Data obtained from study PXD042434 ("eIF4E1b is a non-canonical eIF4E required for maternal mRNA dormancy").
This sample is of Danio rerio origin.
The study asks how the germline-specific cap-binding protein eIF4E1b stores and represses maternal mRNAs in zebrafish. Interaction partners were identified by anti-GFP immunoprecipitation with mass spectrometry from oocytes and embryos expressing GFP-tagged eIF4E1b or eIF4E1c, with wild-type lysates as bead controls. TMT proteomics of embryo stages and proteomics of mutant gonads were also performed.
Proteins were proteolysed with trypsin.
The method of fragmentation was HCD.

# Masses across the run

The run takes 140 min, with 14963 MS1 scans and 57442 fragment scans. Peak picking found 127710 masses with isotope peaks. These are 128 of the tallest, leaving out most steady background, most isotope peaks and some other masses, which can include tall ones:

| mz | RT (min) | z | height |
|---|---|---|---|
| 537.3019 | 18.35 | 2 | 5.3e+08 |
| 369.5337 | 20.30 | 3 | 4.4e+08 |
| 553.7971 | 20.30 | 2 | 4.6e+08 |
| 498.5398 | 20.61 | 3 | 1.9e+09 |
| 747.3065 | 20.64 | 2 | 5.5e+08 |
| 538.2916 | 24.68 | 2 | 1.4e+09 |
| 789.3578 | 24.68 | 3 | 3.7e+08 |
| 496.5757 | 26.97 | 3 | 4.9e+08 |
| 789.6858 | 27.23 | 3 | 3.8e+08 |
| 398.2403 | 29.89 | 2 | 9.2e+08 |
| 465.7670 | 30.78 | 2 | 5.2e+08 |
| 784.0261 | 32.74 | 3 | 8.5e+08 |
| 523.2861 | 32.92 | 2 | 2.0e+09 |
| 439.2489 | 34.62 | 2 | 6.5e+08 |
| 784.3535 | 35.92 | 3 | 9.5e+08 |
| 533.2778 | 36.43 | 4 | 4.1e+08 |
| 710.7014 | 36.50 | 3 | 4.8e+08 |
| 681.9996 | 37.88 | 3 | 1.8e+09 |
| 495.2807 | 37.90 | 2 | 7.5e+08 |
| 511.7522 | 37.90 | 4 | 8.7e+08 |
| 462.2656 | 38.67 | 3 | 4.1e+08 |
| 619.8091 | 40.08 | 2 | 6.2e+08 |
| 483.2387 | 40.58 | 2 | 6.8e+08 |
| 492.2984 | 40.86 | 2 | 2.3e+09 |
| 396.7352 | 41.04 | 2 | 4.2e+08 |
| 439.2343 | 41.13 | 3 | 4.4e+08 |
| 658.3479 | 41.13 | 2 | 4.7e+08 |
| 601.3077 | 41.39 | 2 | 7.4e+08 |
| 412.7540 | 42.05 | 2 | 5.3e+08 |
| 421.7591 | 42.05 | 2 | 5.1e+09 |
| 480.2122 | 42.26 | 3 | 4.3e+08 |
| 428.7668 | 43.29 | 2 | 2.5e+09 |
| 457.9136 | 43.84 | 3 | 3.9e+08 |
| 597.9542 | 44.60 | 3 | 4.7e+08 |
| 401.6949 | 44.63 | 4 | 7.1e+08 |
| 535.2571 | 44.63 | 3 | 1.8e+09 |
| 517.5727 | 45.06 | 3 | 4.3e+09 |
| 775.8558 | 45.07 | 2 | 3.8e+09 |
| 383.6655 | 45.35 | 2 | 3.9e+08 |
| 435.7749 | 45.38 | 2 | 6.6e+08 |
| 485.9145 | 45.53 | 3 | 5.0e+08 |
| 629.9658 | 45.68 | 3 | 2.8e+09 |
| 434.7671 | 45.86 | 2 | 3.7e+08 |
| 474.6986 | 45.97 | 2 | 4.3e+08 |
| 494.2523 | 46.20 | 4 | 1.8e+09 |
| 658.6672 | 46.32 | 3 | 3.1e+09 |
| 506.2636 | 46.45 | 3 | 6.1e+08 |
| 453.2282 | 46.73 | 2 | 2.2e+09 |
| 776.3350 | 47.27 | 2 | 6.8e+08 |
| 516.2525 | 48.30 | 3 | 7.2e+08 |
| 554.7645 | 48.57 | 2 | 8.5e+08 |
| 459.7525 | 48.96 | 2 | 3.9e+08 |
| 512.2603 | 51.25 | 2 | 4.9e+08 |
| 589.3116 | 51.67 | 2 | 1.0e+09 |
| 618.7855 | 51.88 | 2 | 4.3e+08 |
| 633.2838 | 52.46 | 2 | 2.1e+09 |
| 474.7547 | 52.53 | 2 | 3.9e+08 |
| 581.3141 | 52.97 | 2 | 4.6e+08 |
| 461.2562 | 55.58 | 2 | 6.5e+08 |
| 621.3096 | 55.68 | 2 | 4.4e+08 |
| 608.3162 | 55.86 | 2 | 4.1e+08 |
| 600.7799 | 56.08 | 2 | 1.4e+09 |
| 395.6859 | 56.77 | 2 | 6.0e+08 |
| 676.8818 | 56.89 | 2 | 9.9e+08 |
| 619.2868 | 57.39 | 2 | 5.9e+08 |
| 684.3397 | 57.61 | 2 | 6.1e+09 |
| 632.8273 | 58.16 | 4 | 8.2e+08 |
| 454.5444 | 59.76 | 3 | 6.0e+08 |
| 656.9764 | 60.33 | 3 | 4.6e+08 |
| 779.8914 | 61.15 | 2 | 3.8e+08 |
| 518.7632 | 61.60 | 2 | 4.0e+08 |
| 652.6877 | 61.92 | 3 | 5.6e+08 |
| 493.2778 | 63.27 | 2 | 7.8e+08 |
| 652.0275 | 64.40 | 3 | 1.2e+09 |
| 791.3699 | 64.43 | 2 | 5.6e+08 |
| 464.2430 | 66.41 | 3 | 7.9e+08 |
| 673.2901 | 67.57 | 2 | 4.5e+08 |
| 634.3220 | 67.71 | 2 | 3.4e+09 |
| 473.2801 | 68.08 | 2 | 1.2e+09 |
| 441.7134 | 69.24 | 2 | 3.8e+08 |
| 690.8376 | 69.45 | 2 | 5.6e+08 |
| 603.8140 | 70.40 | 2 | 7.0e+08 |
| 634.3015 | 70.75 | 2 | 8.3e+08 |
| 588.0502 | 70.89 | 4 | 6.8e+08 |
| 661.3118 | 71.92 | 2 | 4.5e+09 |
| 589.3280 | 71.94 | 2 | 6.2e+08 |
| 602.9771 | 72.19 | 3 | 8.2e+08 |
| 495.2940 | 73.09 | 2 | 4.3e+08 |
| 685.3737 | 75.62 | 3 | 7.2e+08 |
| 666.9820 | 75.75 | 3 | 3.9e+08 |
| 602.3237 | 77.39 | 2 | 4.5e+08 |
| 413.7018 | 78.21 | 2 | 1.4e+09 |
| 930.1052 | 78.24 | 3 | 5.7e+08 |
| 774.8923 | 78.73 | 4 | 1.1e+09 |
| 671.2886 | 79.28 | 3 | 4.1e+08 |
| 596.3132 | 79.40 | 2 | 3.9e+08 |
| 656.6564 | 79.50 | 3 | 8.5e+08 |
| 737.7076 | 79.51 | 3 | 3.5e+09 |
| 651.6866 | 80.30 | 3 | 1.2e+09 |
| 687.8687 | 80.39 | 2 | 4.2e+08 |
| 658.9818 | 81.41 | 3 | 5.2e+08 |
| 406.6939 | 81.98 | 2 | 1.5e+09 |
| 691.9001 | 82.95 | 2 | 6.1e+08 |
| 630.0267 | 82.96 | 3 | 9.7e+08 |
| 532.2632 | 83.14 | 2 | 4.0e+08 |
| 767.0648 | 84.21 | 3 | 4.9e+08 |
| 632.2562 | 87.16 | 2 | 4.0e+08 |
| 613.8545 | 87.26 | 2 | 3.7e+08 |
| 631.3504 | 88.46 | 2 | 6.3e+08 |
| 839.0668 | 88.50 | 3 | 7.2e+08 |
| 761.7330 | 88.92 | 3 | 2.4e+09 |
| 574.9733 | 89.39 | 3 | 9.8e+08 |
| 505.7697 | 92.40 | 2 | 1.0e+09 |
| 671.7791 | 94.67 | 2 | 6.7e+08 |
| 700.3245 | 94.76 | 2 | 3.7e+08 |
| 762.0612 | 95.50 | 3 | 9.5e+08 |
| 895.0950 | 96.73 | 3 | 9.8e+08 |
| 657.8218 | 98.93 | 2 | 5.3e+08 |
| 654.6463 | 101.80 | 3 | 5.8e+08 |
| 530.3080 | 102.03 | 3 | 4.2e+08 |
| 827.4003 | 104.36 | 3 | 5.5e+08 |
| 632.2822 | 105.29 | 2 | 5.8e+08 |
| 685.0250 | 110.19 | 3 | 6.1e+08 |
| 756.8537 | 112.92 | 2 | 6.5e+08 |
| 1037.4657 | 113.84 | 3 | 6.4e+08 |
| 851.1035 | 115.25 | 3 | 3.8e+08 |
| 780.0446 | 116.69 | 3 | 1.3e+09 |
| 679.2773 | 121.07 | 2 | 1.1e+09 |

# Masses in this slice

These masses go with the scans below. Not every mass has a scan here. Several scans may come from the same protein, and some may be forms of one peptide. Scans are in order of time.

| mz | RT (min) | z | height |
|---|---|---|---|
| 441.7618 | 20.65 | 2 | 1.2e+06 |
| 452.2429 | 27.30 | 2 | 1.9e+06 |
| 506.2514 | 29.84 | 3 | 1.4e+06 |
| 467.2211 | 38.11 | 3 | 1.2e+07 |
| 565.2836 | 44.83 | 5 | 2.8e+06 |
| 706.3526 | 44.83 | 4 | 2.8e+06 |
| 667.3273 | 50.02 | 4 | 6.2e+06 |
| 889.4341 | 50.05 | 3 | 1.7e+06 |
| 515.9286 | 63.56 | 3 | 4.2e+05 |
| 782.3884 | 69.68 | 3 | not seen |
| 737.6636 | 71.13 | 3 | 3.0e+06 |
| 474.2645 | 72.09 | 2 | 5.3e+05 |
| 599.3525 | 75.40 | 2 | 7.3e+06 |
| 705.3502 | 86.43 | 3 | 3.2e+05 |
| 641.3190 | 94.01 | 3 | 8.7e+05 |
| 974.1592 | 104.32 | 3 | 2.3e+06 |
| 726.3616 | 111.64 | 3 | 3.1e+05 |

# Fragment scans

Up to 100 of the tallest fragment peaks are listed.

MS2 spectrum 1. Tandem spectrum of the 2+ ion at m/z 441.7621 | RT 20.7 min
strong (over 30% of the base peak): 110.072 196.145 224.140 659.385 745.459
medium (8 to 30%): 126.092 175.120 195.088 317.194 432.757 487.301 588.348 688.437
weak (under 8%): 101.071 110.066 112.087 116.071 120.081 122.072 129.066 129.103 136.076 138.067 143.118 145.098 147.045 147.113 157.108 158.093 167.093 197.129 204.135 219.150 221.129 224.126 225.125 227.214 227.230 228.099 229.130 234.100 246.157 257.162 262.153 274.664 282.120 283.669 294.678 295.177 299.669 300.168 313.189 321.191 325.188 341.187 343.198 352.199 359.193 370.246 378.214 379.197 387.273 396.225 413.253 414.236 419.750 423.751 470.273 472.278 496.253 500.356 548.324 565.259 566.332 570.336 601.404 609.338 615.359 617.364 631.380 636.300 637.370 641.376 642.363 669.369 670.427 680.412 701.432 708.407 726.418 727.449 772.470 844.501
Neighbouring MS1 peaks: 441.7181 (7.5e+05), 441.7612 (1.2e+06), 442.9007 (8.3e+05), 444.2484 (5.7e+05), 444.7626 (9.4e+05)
Proposed sequence: HGSTLLVR
How sure: firm, 99%
From: Cryptochrome DASH (cry-dash, Q4KML2)
Fragment assignments: 110.072: imm(H), 745.459: y7, 175.120: y1, 688.437: y6, 195.088: b2, 432.757: precursor-H2O 2+, 601.404: y5, 167.093: a2, 158.093: y1-NH3, 609.338: b6, 727.449: y7-H2O, 708.407: b7, 257.162: y2-NH3, 496.253: b5, 359.193: GSTL internal, 680.412: a7, 112.087: imm(R-NH3), 370.246: y3-NH3, 157.108: y1-H2O, 500.356: y4, 282.120: b3, 670.427: y6-H2O, 387.273: y3

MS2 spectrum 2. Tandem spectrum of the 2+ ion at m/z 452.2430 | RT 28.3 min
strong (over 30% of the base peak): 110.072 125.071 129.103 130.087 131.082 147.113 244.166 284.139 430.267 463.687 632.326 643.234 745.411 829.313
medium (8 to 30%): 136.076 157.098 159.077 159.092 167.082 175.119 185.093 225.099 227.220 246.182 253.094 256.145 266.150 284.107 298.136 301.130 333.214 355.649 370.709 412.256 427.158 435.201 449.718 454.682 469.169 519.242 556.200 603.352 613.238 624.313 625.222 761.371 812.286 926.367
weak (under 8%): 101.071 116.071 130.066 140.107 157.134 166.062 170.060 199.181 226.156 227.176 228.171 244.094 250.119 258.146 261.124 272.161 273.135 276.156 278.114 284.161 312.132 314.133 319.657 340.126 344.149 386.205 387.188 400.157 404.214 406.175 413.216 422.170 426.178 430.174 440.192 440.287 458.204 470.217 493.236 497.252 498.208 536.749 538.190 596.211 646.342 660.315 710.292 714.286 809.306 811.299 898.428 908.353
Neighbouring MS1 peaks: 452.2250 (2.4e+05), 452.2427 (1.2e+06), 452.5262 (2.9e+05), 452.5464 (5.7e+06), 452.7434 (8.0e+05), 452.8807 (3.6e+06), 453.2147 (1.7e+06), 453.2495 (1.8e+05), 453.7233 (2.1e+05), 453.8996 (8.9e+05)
Proposed sequence: SALLDQEK
How sure: good, 95%
From: Glutaredoxin-related protein 5, mitochondrial (glrx5, Q6PBM1)
Fragment assignments: 147.113: y1, 129.103: y1-H2O, 130.087: y1-NH3, 131.082: a2, 632.326: y5, 244.166: a3, 745.411: y6, 519.242: y4, 159.077: b2, 387.188: y3-NH3, 276.156: y2, 272.161: b3, 386.205: y3-H2O, 404.214: y3, 258.146: y2-H2O, 101.071: imm(Q)

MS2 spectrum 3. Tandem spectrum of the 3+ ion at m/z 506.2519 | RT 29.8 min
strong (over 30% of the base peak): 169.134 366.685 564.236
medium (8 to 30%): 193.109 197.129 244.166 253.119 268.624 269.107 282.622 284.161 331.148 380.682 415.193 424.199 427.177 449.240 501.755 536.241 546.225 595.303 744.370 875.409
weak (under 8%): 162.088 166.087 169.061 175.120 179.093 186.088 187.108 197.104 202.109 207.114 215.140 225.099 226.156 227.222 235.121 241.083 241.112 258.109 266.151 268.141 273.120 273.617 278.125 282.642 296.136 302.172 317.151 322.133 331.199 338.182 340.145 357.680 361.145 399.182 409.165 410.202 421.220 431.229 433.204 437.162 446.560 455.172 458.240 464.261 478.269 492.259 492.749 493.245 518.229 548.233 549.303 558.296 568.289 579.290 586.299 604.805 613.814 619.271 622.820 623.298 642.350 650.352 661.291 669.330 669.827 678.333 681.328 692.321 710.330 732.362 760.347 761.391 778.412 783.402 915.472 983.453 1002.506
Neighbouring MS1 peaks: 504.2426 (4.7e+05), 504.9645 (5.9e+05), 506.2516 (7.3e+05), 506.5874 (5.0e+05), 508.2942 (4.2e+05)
Proposed sequence: SGQEISHQTAFSPK
How sure: good, 90%
From: Non-lysosomal glucosylceramidase (gba2, E7F5W0)
Fragment assignments: 244.166: y2, 501.755: y9 2+, 778.412: y7, 650.352: y6, 331.199: y3, 458.240: y8 2+, 1002.506: y9, 678.333: y12-NH3 2+, 613.814: y11-H2O 2+, 558.296: y10 2+, 226.156: y2-H2O, 622.820: y11 2+, 549.303: y5, 915.472: y8, 266.151: y5-H2O 2+, 273.120: b3, 492.749: y9-H2O 2+, 761.391: y7-NH3, 478.269: y4, 493.245: y9-NH3 2+

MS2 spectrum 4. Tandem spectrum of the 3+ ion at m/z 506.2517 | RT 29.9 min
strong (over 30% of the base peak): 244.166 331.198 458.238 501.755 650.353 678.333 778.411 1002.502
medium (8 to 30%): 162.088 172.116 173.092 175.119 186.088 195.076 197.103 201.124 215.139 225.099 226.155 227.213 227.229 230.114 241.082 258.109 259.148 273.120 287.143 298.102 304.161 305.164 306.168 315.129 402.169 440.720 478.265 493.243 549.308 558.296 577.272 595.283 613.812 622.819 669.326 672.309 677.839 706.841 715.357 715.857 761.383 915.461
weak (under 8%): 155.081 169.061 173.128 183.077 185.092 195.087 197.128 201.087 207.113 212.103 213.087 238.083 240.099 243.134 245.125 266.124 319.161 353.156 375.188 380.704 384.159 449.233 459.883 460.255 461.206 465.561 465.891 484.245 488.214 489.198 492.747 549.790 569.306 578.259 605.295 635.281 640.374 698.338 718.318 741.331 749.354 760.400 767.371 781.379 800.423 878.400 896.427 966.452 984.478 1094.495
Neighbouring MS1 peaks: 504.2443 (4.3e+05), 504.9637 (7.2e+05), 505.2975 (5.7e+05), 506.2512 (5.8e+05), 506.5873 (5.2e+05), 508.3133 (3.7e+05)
The same precursor as scan 3 and at about the same time. Recurring here: that scan's y6, y7, y8, y8 2+, y9, y9 2+, y10 2+ and y11 2+.
Proposed sequence: SGQEISHQTAFSPK
How sure: firm, 99%
From: Non-lysosomal glucosylceramidase (gba2, E7F5W0)
Fragment assignments: 244.166: y2, 501.755: y9 2+, 458.238: y8 2+, 650.353: y6, 778.411: y7, 331.198: y3, 678.333: y12-NH3 2+, 1002.502: y9, 225.099: SH internal, 622.819: y11 2+, 186.088: GQ internal, 215.139: EI-CO internal, 226.155: y2-H2O, 613.812: y11-H2O 2+, 558.296: y10 2+, 549.308: y5, 273.120: b3, 258.109: QE internal, 230.114: QT internal, 201.124: IS internal, 493.243: y9-NH3 2+, 478.265: y4, 197.103: SH-CO internal, 761.383: y7-NH3, 677.839: y12-H2O 2+, 315.129: GQE internal, 715.857: y13 2+ 13C, 173.092: TA internal, 915.461: y8, 706.841: y13-NH3 2+, 715.357: y13 2+, 460.255: y4-H2O, 212.103: QT-H2O internal, 173.128: IS-CO internal, 449.233: y8-H2O 2+, 243.134: EI internal, 380.704: y7-H2O 2+, 266.124: HQ internal, 492.747: y9-H2O 2+, 155.081: TA-H2O internal, 185.092: SP internal, 760.400: y7-H2O, 245.125: a3, 240.099: QE-H2O internal, 353.156: SHQ internal, 549.790: y10-NH3 2+

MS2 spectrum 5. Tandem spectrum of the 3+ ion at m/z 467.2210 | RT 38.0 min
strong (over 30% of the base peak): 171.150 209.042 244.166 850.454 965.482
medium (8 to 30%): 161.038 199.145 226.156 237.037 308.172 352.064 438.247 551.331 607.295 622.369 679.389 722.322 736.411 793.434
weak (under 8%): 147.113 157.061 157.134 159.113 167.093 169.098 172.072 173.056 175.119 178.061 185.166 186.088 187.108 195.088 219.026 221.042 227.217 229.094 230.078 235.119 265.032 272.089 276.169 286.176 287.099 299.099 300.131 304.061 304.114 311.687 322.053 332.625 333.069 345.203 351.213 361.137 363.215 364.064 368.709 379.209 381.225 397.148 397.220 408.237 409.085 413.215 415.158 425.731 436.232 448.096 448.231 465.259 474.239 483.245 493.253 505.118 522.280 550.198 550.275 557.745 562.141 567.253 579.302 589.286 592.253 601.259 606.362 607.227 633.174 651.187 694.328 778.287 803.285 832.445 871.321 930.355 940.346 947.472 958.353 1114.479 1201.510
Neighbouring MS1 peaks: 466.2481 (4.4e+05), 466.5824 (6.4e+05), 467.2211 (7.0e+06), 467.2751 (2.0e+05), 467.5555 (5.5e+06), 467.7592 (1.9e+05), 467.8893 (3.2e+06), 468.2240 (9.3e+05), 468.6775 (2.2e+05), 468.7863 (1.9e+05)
Proposed sequence: VVSC[+45.9877]DGGGGALGHPK
How sure: good, 90%
From: NADH dehydrogenase [ubiquinone] iron-sulfur protein 6, mitochondrial (ndufs6, Q66I52)
Fragment assignments: 171.150: a2, 244.166: y2, 209.042: SC[+45.9877]-CO internal, 850.454: y10, 965.482: y11, 438.247: y4, 551.331: y5, 199.145: b2, 736.411: y8, 237.037: SC[+45.9877] internal, 793.434: y9, 679.389: y7, 308.172: LGH internal, 622.369: y6, 352.064: SC[+45.9877]D internal, 226.156: y2-H2O, 381.225: y3, 483.245: y11 2+, 147.113: y1, 195.088: GH internal, 425.731: y10 2+, 601.259: y13 2+, 187.108: VS internal, 265.032: C[+45.9877]D internal, 1114.479: y12, 159.113: VS-CO internal, 173.056: DG internal, 557.745: y12 2+, 947.472: y11-H2O, 368.709: y8 2+, 322.053: C[+45.9877]DG internal, 397.220: y9 2+, 276.169: y5 2+, 235.119: HP internal, 379.209: ALGH internal, 592.253: y13-H2O 2+, 167.093: GH-CO internal, 311.687: y6 2+, 230.078: DGG internal, 1201.510: y13, 363.215: y3-H2O, 409.085: SC[+45.9877]DG internal, 550.198: b5, 169.098: VS-H2O internal, 286.176: b3, 172.072: GGG internal, 219.026: SC[+45.9877]-H2O internal, 474.239: y11-H2O 2+, 778.287: b9, 186.088: GGA internal, 287.099: DGGG internal, 607.227: b6, 229.094: GGGG internal

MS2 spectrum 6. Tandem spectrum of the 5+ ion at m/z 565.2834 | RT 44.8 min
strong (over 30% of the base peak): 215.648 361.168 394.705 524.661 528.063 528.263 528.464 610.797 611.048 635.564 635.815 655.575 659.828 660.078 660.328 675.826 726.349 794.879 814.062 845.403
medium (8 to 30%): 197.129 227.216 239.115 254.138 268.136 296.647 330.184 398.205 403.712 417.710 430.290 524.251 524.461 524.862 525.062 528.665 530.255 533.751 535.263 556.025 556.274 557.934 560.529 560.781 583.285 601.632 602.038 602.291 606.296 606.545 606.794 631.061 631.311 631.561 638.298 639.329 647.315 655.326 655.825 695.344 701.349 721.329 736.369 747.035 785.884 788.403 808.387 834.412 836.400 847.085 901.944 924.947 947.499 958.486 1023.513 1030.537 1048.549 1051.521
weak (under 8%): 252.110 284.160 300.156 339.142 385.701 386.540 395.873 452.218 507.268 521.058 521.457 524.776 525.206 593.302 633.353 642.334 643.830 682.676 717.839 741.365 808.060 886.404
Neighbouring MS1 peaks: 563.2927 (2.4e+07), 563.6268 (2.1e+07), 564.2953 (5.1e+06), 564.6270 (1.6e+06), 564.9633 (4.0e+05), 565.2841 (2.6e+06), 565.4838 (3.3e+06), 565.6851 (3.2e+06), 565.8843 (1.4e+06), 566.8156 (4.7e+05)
Proposed sequence: SVPVSNHGEIITHTGQVYDENDVRR
How sure: firm, 99%
From: NADH dehydrogenase [ubiquinone] iron-sulfur protein 6, mitochondrial (ndufs6, Q66I52)
Fragment assignments: 726.349: y12 2+, 675.826: y11 2+, 215.648: y3 2+, 528.263: y23 5+ 13C, 394.705: y6 2+, 845.403: y14 2+, 528.464: y23 5+ 13C2, 528.063: y23 5+, 794.879: y13 2+, 814.062: y21 3+, 530.255: y13 3+, 747.035: y19 3+, 701.349: y18 3+, 533.751: y8 2+, 583.285: y9 2+, 1051.521: y18 2+, 901.944: y15 2+, 330.184: y5 2+, 528.665: y23 5+ 13C3, 836.400: y14-H2O 2+, 430.290: y3, 647.315: y10 2+, 788.403: y6, 958.486: y16 2+, 639.329: y16 3+, 847.085: y22 3+, 398.205: PVSN internal, 601.632: y15 3+, 535.263: PVSNH internal, 300.156: GEI internal, 339.142: SNH internal, 717.839: y12-NH3 2+, 284.160: b3, 886.404: y7-NH3, 452.218: y7 2+, 642.334: y5-NH3, 385.701: y6-H2O 2+

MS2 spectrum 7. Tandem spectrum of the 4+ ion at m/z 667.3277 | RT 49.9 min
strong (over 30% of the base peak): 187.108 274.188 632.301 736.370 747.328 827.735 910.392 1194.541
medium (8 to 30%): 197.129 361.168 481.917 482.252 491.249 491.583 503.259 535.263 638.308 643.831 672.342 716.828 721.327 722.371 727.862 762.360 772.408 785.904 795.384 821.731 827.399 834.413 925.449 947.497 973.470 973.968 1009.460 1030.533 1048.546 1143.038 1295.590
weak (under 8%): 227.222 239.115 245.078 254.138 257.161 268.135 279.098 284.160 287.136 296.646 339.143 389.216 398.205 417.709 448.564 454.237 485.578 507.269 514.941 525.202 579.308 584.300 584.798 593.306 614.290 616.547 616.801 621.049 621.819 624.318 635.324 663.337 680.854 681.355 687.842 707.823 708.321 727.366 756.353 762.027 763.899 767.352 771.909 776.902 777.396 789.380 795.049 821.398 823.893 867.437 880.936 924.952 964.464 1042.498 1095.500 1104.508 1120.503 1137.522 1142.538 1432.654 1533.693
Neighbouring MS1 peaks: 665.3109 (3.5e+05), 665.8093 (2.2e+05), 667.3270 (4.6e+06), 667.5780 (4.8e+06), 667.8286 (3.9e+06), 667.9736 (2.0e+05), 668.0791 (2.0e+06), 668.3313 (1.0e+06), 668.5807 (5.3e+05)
Relative to scan 6, this peptide measures about 156.10 Da lighter. The peaks in common include that scan's b3. Shifted by that mass, divided by the ion's charge: that scan's y3 to 274.188 (y2 here), y6 to 632.301 (y5 here), y13 2+ to 716.828 (y12 2+ here), y14 2+ to 767.352 (y13 2+ here), y15 2+ to 823.893 (y14 2+ here).
Proposed sequence: SVPVSNHGEIITHTGQVYDENDVR
How sure: firm, 99%
From: NADH dehydrogenase [ubiquinone] iron-sulfur protein 6, mitochondrial (ndufs6, Q66I52)
Fragment assignments: 274.188: y2, 910.392: y7, 747.328: y6, 1194.541: y10, 187.108: b2, 632.301: y5, 827.735: y22 3+ 13C, 1295.590: y11, 1009.460: y8, 503.259: y4, 973.968: y17 2+ 13C, 827.399: y22 3+, 197.129: VP internal, 795.384: y21 3+ 13C, 762.360: y20 3+ 13C, 973.470: y17 2+, 1143.038: y20 2+ 13C, 535.263: PVSNH internal, 716.828: y12 2+, 1137.522: y9, 239.115: TH internal, 284.160: b3, 398.205: PVSN internal, 795.049: y21 3+, 762.027: y20 3+, 1432.654: y12, 389.216: y3, 767.352: y13 2+, 1533.693: y13, 287.136: TGQ internal, 339.143: SNH internal, 1142.538: y20 2+, 279.098: YD internal, 614.290: y5-H2O, 1120.503: y9-NH3, 964.464: y17-H2O 2+, 708.321: y12-NH3 2+, 707.823: y12-H2O 2+, 823.893: y14 2+, 584.300: b6, 257.161: y2-NH3, 245.078: DE internal

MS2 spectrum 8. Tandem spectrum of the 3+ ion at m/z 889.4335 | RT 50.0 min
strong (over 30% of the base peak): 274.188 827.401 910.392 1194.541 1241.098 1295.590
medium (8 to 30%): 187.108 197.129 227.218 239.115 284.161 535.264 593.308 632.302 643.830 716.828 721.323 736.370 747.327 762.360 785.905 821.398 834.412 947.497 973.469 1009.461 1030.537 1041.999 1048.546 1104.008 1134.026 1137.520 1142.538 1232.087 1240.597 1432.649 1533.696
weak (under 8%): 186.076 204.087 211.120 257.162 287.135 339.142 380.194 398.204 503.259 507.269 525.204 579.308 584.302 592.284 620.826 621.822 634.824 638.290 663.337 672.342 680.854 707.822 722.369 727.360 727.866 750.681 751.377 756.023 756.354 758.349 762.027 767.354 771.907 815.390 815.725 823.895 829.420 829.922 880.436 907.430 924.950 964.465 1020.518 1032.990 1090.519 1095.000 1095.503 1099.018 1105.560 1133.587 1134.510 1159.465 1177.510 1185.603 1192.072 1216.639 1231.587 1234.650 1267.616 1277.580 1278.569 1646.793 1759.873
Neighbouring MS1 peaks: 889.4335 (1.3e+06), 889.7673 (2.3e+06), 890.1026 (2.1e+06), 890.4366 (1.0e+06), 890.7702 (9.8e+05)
The same neutral mass as scan 7, at another charge and at about the same time. Shared peaks include scan 7's y12, y12 2+, y13, y13 2+, y14 2+, y17 2+, y20 2+ and y22 3+.
Proposed sequence: SVPVSNHGEIITHTGQVYDENDVR
How sure: firm, 99%
From: NADH dehydrogenase [ubiquinone] iron-sulfur protein 6, mitochondrial (ndufs6, Q66I52)
Fragment assignments: 274.188: y2, 827.401: y22 3+, 1194.541: y10, 1295.590: y11, 1241.098: y22 2+ 13C, 910.392: y7, 1240.597: y22 2+, 1009.461: y8, 632.302: y5, 1142.538: y20 2+, 284.161: b3, 973.469: y17 2+, 197.129: VP internal, 1533.696: y13, 187.108: b2, 747.327: y6, 535.264: PVSNH internal, 1232.087: y22-NH3 2+, 1041.999: y18 2+, 1432.649: y12, 716.828: y12 2+, 239.115: TH internal, 1137.520: y9, 1134.026: y20-NH3 2+, 398.204: PVSN internal, 503.259: y4, 767.354: y13 2+, 1192.072: y21 2+, 1099.018: y19 2+, 584.302: b6, 1646.793: y14, 1231.587: y22-H2O 2+, 707.822: y12-H2O 2+, 1020.518: b10, 964.465: y17-H2O 2+, 829.922: b16 2+ 13C, 1216.639: b12-H2O, 880.436: y15 2+, 758.349: y13-H2O 2+, 1278.569: y11-NH3, 1234.650: b12, 1277.580: y11-H2O, 829.420: b16 2+, 907.430: b9, 1177.510: y10-NH3, 1759.873: y15, 287.135: TGQ internal, 339.142: SNH internal, 823.895: y14 2+, 257.162: y2-NH3, 1032.990: y18-H2O 2+, 211.120: TH-CO internal, 592.284: PVSNHG internal

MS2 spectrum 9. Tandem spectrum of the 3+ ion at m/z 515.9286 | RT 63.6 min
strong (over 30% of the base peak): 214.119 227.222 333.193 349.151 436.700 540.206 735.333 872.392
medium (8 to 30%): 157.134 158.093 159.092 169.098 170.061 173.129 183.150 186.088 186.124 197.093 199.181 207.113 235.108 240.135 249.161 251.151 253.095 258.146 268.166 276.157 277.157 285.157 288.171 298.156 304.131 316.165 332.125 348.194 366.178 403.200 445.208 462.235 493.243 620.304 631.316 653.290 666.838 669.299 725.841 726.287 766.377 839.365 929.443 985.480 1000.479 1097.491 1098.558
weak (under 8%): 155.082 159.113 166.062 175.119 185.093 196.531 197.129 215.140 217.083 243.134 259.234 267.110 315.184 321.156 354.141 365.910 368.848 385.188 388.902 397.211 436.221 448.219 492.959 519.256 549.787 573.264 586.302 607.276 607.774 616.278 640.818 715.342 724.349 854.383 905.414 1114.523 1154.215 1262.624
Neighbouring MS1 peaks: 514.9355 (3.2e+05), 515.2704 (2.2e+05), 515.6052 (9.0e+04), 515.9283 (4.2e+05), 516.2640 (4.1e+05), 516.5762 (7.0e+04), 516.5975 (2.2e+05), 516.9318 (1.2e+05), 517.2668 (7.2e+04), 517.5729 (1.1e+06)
Proposed sequence: VNAYLIHDTADWK
How sure: firm, 99%
From: Non-lysosomal glucosylceramidase (gba2, E7F5W0)
Fragment assignments: 333.193: y2, 872.392: y7, 349.151: NAY internal, 214.119: b2, 735.333: y6, 436.700: y7 2+, 159.092: imm(W), 985.480: y8, 197.093: b2-NH3, 620.304: y5, 316.165: y2-NH3, 1098.558: b10, 348.194: AYL internal, 462.235: NAYL internal, 493.243: y8 2+, 631.316: y10 2+, 366.178: IHD internal, 186.124: a2, 666.838: y11 2+, 285.157: b3, 715.342: y12-NH3 2+, 854.383: y7-H2O, 448.219: b4, 354.141: HDT internal, 549.787: b10 2+, 519.256: y4, 315.184: y2-H2O

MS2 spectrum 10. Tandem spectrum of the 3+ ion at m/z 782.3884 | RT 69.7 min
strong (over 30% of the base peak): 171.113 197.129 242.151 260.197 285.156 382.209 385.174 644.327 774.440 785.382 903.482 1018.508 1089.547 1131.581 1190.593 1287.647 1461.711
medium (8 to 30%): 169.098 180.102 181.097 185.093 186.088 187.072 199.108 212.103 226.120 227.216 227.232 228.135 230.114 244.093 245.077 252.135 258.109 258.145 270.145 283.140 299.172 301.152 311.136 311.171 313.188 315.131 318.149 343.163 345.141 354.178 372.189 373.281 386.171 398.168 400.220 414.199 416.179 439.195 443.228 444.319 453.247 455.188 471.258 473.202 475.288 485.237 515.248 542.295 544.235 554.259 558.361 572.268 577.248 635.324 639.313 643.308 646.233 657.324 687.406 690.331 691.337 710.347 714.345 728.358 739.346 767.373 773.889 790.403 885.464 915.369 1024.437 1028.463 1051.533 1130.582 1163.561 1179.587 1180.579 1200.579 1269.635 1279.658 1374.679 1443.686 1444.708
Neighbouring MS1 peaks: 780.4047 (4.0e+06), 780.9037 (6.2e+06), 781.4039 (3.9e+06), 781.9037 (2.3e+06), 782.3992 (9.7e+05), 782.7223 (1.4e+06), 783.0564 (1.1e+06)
Proposed sequence: AAVASAADAGVSSPTADESENALLK
How sure: firm, 99%
From: 26S proteasome non-ATPase regulatory subunit 4 (psmd4b, Q561Y1)
Fragment assignments: 242.151: b3, 1287.647: y12, 644.327: y12 2+, 1018.508: y9, 1089.547: y10, 903.482: y8, 774.440: y7, 1190.593: y11, 1461.711: y14, 171.113: AV internal, 785.382: b10, 260.197: y2, 385.174: PTAD internal, 382.209: b5-H2O, 313.188: b4, 199.108: PT internal, 301.152: ASAA internal, 1269.635: y12-H2O, 657.324: b8, 471.258: b6, 558.361: y5, 244.093: EN internal, 245.077: DE internal, 687.406: y6, 181.097: PT-H2O internal, 212.103: ASA-H2O internal, 315.131: ENA internal, 400.220: b5, 373.281: y3, 1374.679: y13, 767.373: b10-H2O, 453.247: b6-H2O, 885.464: y8-H2O, 270.145: PTA internal, 728.358: b9, 635.324: y12-H2O 2+, 230.114: ASA internal, 343.163: DAGV internal, 639.313: b8-H2O, 252.135: PTA-H2O internal, 258.109: AAD internal, 542.295: b7, 258.145: VAS internal, 187.072: AD internal, 186.088: NA internal, 299.172: NAL internal, 444.319: y4, 228.135: AGV internal, 345.141: SAAD internal, 710.347: b9-H2O, 185.093: SP internal

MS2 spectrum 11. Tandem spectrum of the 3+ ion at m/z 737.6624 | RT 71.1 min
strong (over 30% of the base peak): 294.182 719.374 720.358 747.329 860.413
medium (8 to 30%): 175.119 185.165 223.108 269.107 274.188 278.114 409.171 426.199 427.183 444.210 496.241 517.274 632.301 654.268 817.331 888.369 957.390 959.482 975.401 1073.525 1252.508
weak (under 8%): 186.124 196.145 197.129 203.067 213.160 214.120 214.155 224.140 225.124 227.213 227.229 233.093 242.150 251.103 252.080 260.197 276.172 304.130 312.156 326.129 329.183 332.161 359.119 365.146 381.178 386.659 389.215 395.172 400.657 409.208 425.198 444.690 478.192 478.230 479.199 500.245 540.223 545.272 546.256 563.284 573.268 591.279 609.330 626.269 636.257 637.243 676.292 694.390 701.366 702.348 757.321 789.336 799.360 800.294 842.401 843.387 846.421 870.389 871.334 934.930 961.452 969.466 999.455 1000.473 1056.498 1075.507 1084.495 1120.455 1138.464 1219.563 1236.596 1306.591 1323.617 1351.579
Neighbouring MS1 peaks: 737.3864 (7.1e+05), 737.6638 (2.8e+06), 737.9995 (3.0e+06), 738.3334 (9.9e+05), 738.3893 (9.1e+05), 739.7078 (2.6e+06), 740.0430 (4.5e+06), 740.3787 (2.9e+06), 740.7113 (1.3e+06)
Proposed sequence: MHGVDNYASYNVLDDQDVR
How sure: firm, 99%
From: Glutaredoxin-related protein 5, mitochondrial (glrx5, Q6PBM1)
Fragment assignments: 860.413: y7, 747.329: y6, 274.188: y2, 957.390: b9-H2O, 817.331: b7, 632.301: y5, 654.268: b6, 1073.525: y9, 888.369: b8, 959.482: y8, 517.274: y4, 975.401: b9, 1252.508: b11, 185.165: VL-CO internal, 175.119: y1, 269.107: b2, 278.114: NY internal, 223.108: SY-CO internal, 409.171: b7 2+, 1323.617: y11, 1138.464: b10, 186.124: NV-CO internal, 365.146: SYN internal, 213.160: VL internal, 479.199: b9-H2O 2+, 1056.498: y9-NH3, 1120.455: b10-H2O, 789.336: a7, 1236.596: y10, 251.103: SY internal, 326.129: b3, 425.198: b4, 1306.591: y11-NH3, 540.223: b5, 676.292: b12 2+, 389.215: y3, 1351.579: b12, 233.093: SY-H2O internal, 214.120: NV internal, 400.657: b7-NH3 2+, 842.401: y7-H2O, 500.245: y4-NH3, 637.243: b6-NH3, 1219.563: y10-NH3, 843.387: y7-NH3, 444.690: b8 2+, 626.269: a6, 934.930: y16-NH3 2+, 636.257: b6-H2O, 359.119: DDQ internal

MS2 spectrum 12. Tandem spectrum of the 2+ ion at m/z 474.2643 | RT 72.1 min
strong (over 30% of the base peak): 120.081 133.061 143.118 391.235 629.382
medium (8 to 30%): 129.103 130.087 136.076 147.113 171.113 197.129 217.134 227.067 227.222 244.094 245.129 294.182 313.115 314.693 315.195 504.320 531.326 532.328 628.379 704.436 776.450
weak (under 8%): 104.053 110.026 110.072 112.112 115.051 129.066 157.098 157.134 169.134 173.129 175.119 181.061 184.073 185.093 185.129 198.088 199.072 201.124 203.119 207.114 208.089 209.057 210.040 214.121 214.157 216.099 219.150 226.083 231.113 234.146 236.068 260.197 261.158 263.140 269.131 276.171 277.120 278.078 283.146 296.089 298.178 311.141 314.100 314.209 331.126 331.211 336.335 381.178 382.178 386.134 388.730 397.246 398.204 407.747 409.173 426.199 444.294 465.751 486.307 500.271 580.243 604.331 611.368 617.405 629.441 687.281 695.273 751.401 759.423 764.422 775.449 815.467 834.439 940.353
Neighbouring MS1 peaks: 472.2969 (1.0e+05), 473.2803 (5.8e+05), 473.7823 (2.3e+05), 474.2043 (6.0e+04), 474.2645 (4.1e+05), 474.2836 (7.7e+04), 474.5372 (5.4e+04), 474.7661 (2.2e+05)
Proposed sequence: DQSIIPFK
How sure: good, 95%
From: Transmembrane protein 199 (vma12, A8E5C6)
Fragment assignments: 391.235: y3, 120.081: imm(F), 147.113: y1, 704.436: y6, 244.094: b2, 227.067: b2-NH3, 504.320: y4, 294.182: y2, 129.103: y1-H2O, 313.115: b3-H2O, 130.087: y1-NH3, 226.083: b2-H2O, 426.199: b4-H2O, 331.126: b3, 815.467: y7-NH3, 216.099: a2, 617.405: y5, 314.100: b3-NH3, 314.209: SII internal, 276.171: y2-H2O, 407.747: y7-H2O 2+, 486.307: y4-H2O, 465.751: precursor-NH3 2+

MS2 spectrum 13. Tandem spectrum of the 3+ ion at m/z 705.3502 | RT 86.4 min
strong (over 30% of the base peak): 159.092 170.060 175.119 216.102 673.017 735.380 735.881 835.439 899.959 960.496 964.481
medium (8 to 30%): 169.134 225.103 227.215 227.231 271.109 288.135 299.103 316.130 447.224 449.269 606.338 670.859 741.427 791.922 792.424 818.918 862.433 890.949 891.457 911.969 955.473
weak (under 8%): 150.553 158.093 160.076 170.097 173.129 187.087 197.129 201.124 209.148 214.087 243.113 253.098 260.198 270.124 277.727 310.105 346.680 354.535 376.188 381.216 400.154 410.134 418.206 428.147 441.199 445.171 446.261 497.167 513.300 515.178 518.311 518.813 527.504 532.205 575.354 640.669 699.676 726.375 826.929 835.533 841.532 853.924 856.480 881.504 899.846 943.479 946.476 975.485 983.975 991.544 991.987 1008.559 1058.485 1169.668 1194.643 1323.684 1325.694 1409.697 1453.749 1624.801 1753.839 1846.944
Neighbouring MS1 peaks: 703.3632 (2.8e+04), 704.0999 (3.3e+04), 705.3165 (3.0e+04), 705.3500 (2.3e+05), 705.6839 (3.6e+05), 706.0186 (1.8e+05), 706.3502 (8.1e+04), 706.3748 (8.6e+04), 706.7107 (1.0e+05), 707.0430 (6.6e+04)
Proposed sequence: WEESIEEWQRPILQDR
How sure: firm, 99%
From: Non-lysosomal glucosylceramidase (gba2, E7F5W0)
Fragment assignments: 899.959: y14 2+, 159.092: imm(W), 835.439: y13 2+, 964.481: y15 2+, 735.881: y11 2+ 13C, 735.380: y11 2+, 175.119: y1, 891.457: y14-H2O 2+ 13C, 670.859: y10 2+, 792.424: y12 2+ 13C, 791.922: y12 2+, 955.473: y15-H2O 2+, 316.130: b2, 890.949: y14-H2O 2+, 288.135: a2, 606.338: y9 2+, 741.427: y6, 449.269: y7 2+, 826.929: y13-NH3 2+, 1008.559: y8-NH3, 726.375: y11-H2O 2+, 1194.643: y9-NH3, 201.124: SI internal, 513.300: y8 2+, 173.129: SI-CO internal, 418.206: y3, 699.676: precursor-NH3 3+, 158.093: y1-NH3, 1323.684: y10-NH3, 532.205: b4, 445.171: b3

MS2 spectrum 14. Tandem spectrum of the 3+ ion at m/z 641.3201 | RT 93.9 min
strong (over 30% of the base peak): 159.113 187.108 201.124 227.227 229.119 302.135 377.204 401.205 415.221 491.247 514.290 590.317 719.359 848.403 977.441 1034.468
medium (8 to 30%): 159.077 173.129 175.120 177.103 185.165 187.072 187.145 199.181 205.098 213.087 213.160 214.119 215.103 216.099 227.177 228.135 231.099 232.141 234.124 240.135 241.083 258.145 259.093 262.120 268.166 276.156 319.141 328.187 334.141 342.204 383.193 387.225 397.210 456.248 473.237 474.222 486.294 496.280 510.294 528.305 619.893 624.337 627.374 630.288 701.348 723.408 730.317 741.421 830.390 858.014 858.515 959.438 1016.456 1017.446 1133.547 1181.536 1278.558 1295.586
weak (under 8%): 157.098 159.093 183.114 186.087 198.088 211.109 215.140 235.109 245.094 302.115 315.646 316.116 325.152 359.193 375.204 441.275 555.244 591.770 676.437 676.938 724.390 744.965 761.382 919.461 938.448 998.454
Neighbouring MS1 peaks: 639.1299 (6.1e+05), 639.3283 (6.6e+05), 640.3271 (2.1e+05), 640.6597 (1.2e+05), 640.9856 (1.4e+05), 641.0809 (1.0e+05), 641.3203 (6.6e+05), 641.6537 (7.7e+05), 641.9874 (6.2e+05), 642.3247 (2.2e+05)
Proposed sequence: VSVDIINFGEEEVNTEK
How sure: firm, 99%
From: 26S proteasome non-ATPase regulatory subunit 4 (psmd4b, Q561Y1)
Fragment assignments: 1034.468: y9, 848.403: y7, 719.359: y6, 590.317: y5, 491.247: y4, 187.108: b2, 302.135: SVD internal, 159.113: a2, 401.205: b4, 415.221: SVDI internal, 377.204: y3, 514.290: b5, 977.441: y8, 201.124: DI-CO internal, 229.119: DI internal, 234.124: NF-CO internal, 228.135: IN internal, 1016.456: y9-H2O, 1181.536: y10, 486.294: a5, 187.072: GE internal, 741.421: b7, 474.222: y4-NH3, 830.390: y7-H2O, 328.187: VDI internal, 262.120: NF internal, 258.145: y2-H2O, 496.280: b5-H2O, 241.083: EE-H2O internal, 268.166: b3-H2O, 259.093: EE internal, 1295.586: y11, 627.374: b6, 334.141: FGE internal, 276.156: y2, 701.348: y6-H2O, 227.177: II internal, 959.438: y8-H2O, 213.087: TE-H2O internal, 159.077: GE-CO internal, 205.098: FG internal, 231.099: TE internal, 342.204: DII internal, 216.099: NT internal, 319.141: NFG internal, 1278.558: y11-NH3, 215.103: VD internal, 473.237: y4-H2O, 214.119: VN internal, 199.181: II-CO internal, 723.408: b7-H2O, 177.103: FG-CO internal, 456.248: DIIN internal, 1017.446: y9-NH3, 383.193: b4-H2O, 441.275: VDII internal, 198.088: NT-H2O internal, 316.116: GEE internal, 761.382: y13 2+, 375.204: INF internal, 724.390: b7-NH3, 359.193: y3-H2O

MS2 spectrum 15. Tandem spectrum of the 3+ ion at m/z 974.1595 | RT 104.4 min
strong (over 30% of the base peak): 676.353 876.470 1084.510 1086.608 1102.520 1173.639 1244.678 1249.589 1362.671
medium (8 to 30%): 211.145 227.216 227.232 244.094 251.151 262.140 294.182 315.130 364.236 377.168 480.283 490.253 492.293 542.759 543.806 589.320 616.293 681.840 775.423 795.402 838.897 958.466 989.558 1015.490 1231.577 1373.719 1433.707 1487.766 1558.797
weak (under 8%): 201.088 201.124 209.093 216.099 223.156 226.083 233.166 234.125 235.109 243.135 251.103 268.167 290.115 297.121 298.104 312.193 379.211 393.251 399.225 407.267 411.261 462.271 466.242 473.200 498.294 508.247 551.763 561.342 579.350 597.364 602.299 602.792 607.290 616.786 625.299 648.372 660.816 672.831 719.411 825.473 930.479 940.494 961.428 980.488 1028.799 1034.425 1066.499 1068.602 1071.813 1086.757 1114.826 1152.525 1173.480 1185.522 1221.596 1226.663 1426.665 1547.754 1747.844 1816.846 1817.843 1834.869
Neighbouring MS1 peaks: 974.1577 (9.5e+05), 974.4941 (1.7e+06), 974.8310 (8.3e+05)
Proposed sequence: LHLQSTDYGSFLANEASPLTVSVIDDK
How sure: firm, 99%
From: V-type proton ATPase subunit d 1 (atp6v0d1, Q6PGV1)
Fragment assignments: 1086.608: y10, 1173.639: y11, 1244.678: y12, 1084.510: b10-H2O, 676.353: y6, 1249.589: b11, 1102.520: b10, 1362.671: b12, 876.470: y8, 490.253: y4, 1231.577: b11-H2O, 251.151: b2, 795.402: b7, 1433.707: b13, 294.182: PLT-H2O internal, 377.168: y3, 1487.766: y14, 244.094: NE internal, 958.466: b8, 616.293: b11-H2O 2+, 1015.490: b9, 775.423: y7, 364.236: b3, 262.140: y2, 315.130: ANE internal, 543.806: y10 2+, 1558.797: y15, 1373.719: y13, 838.897: b15 2+, 542.759: b10-H2O 2+, 589.320: y5, 211.145: PL internal, 681.840: b12 2+, 492.293: b4, 989.558: y9, 1817.843: b17-NH3, 226.083: NE-H2O internal, 1834.869: b17, 312.193: PLT internal, 216.099: QS internal, 1221.596: a11, 1816.846: b17-H2O, 1068.602: y10-H2O, 1747.844: b16, 597.364: PLTVSV internal, 551.763: b10 2+, 625.299: b11 2+, 1226.663: y12-H2O, 235.109: SF internal, 1547.754: b14, 498.294: PLTVS internal, 297.121: ANE-H2O internal, 616.786: b11-NH3 2+, 508.247: b9 2+, 201.088: EA internal, 466.242: HLQS internal, 411.261: PLTV internal, 223.156: a2, 399.225: SPLT internal, 672.831: b12-H2O 2+, 379.211: y7-H2O 2+, 201.124: TV internal

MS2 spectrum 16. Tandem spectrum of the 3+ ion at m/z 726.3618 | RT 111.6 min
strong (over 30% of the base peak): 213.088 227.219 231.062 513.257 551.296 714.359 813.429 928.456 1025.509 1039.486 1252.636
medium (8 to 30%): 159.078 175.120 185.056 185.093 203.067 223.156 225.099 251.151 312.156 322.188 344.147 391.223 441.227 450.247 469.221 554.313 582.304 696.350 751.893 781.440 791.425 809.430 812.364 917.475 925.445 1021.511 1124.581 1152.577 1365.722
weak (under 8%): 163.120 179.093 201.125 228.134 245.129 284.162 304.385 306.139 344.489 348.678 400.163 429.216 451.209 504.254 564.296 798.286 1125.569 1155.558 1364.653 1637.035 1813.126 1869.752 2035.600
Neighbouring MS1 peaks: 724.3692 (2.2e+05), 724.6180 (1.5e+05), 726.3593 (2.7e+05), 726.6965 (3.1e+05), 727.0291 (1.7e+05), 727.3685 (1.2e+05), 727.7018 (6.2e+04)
Proposed sequence: DDLPFSHIGGLPDVYTQFR
How sure: firm, 99%
From: Cryptochrome DASH (cry-dash, Q4KML2)
Fragment assignments: 1025.509: y8, 714.359: y5, 928.456: y7, 1252.636: y11, 813.429: y6, 213.088: PD internal, 551.296: y4, 1039.486: b10, 513.257: y8 2+, 231.062: b2, 917.475: y16 2+, 312.156: PDV internal, 175.120: y1, 1365.722: y12, 696.350: y5-H2O, 469.221: PFSH internal, 203.067: a2, 1152.577: b11, 582.304: PFSHI internal, 1124.581: a11, 450.247: y3, 322.188: y2, 812.364: b7, 225.099: SH internal, 925.445: b8, 251.151: HI internal, 185.093: PD-CO internal, 223.156: HI-CO internal, 751.893: y13 2+, 344.147: b3, 1364.653: b13, 348.678: y5-H2O 2+, 245.129: PF internal, 504.254: y8-H2O 2+, 228.134: IGG internal

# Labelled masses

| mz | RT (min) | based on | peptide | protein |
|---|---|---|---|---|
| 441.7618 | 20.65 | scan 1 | HGSTLLVR | cry-dash |
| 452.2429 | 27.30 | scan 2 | SALLDQEK | glrx5 |
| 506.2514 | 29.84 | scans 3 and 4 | SGQEISHQTAFSPK | gba2 |
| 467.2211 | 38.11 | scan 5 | VVSC[+45.9877]DGGGGALGHPK | ndufs6 |
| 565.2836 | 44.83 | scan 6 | SVPVSNHGEIITHTGQVYDENDVRR | ndufs6 |
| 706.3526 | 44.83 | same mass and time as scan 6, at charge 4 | SVPVSNHGEIITHTGQVYDENDVRR | ndufs6 |
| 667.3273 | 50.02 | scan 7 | SVPVSNHGEIITHTGQVYDENDVR | ndufs6 |
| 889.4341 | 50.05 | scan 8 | SVPVSNHGEIITHTGQVYDENDVR | ndufs6 |
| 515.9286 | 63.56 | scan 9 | VNAYLIHDTADWK | gba2 |
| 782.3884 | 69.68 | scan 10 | AAVASAADAGVSSPTADESENALLK | psmd4b |
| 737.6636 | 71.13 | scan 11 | MHGVDNYASYNVLDDQDVR | glrx5 |
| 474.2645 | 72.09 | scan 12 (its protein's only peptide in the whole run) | DQSIIPFK | vma12 (rests on one peptide) |
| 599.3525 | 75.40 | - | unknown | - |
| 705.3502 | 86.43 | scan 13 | WEESIEEWQRPILQDR | gba2 |
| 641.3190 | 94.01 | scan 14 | VSVDIINFGEEEVNTEK | psmd4b |
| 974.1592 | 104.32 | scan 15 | LHLQSTDYGSFLANEASPLTVSVIDDK | atp6v0d1 |
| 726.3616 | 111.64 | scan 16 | DDLPFSHIGGLPDVYTQFR | cry-dash |

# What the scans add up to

- Scans 1 and 16: 2 peptides of Cryptochrome DASH (cry-dash, Q4KML2). These scans cover residues 77-84 and 145-163 of its 520 residues.
- Scans 2 and 11: 2 peptides of Glutaredoxin-related protein 5, mitochondrial (glrx5, Q6PBM1). These scans cover residues 79-97 and 145-152 of its 155 residues.
- Scans 3, 4, 9 and 13: 3 peptides of Non-lysosomal glucosylceramidase (gba2, E7F5W0). These scans cover residues 287-300, 399-414 and 554-566 of its 851 residues.
- Scans 5, 6, 7 and 8: 3 peptides of NADH dehydrogenase [ubiquinone] iron-sulfur protein 6, mitochondrial (ndufs6, Q66I52). These scans cover residues 33-57 and 88-102 of its 129 residues.
- Scans 10 and 14: 2 peptides of 26S proteasome non-ATPase regulatory subunit 4 (psmd4b, Q561Y1). These scans cover residues 136-152 and 238-262 of its 372 residues.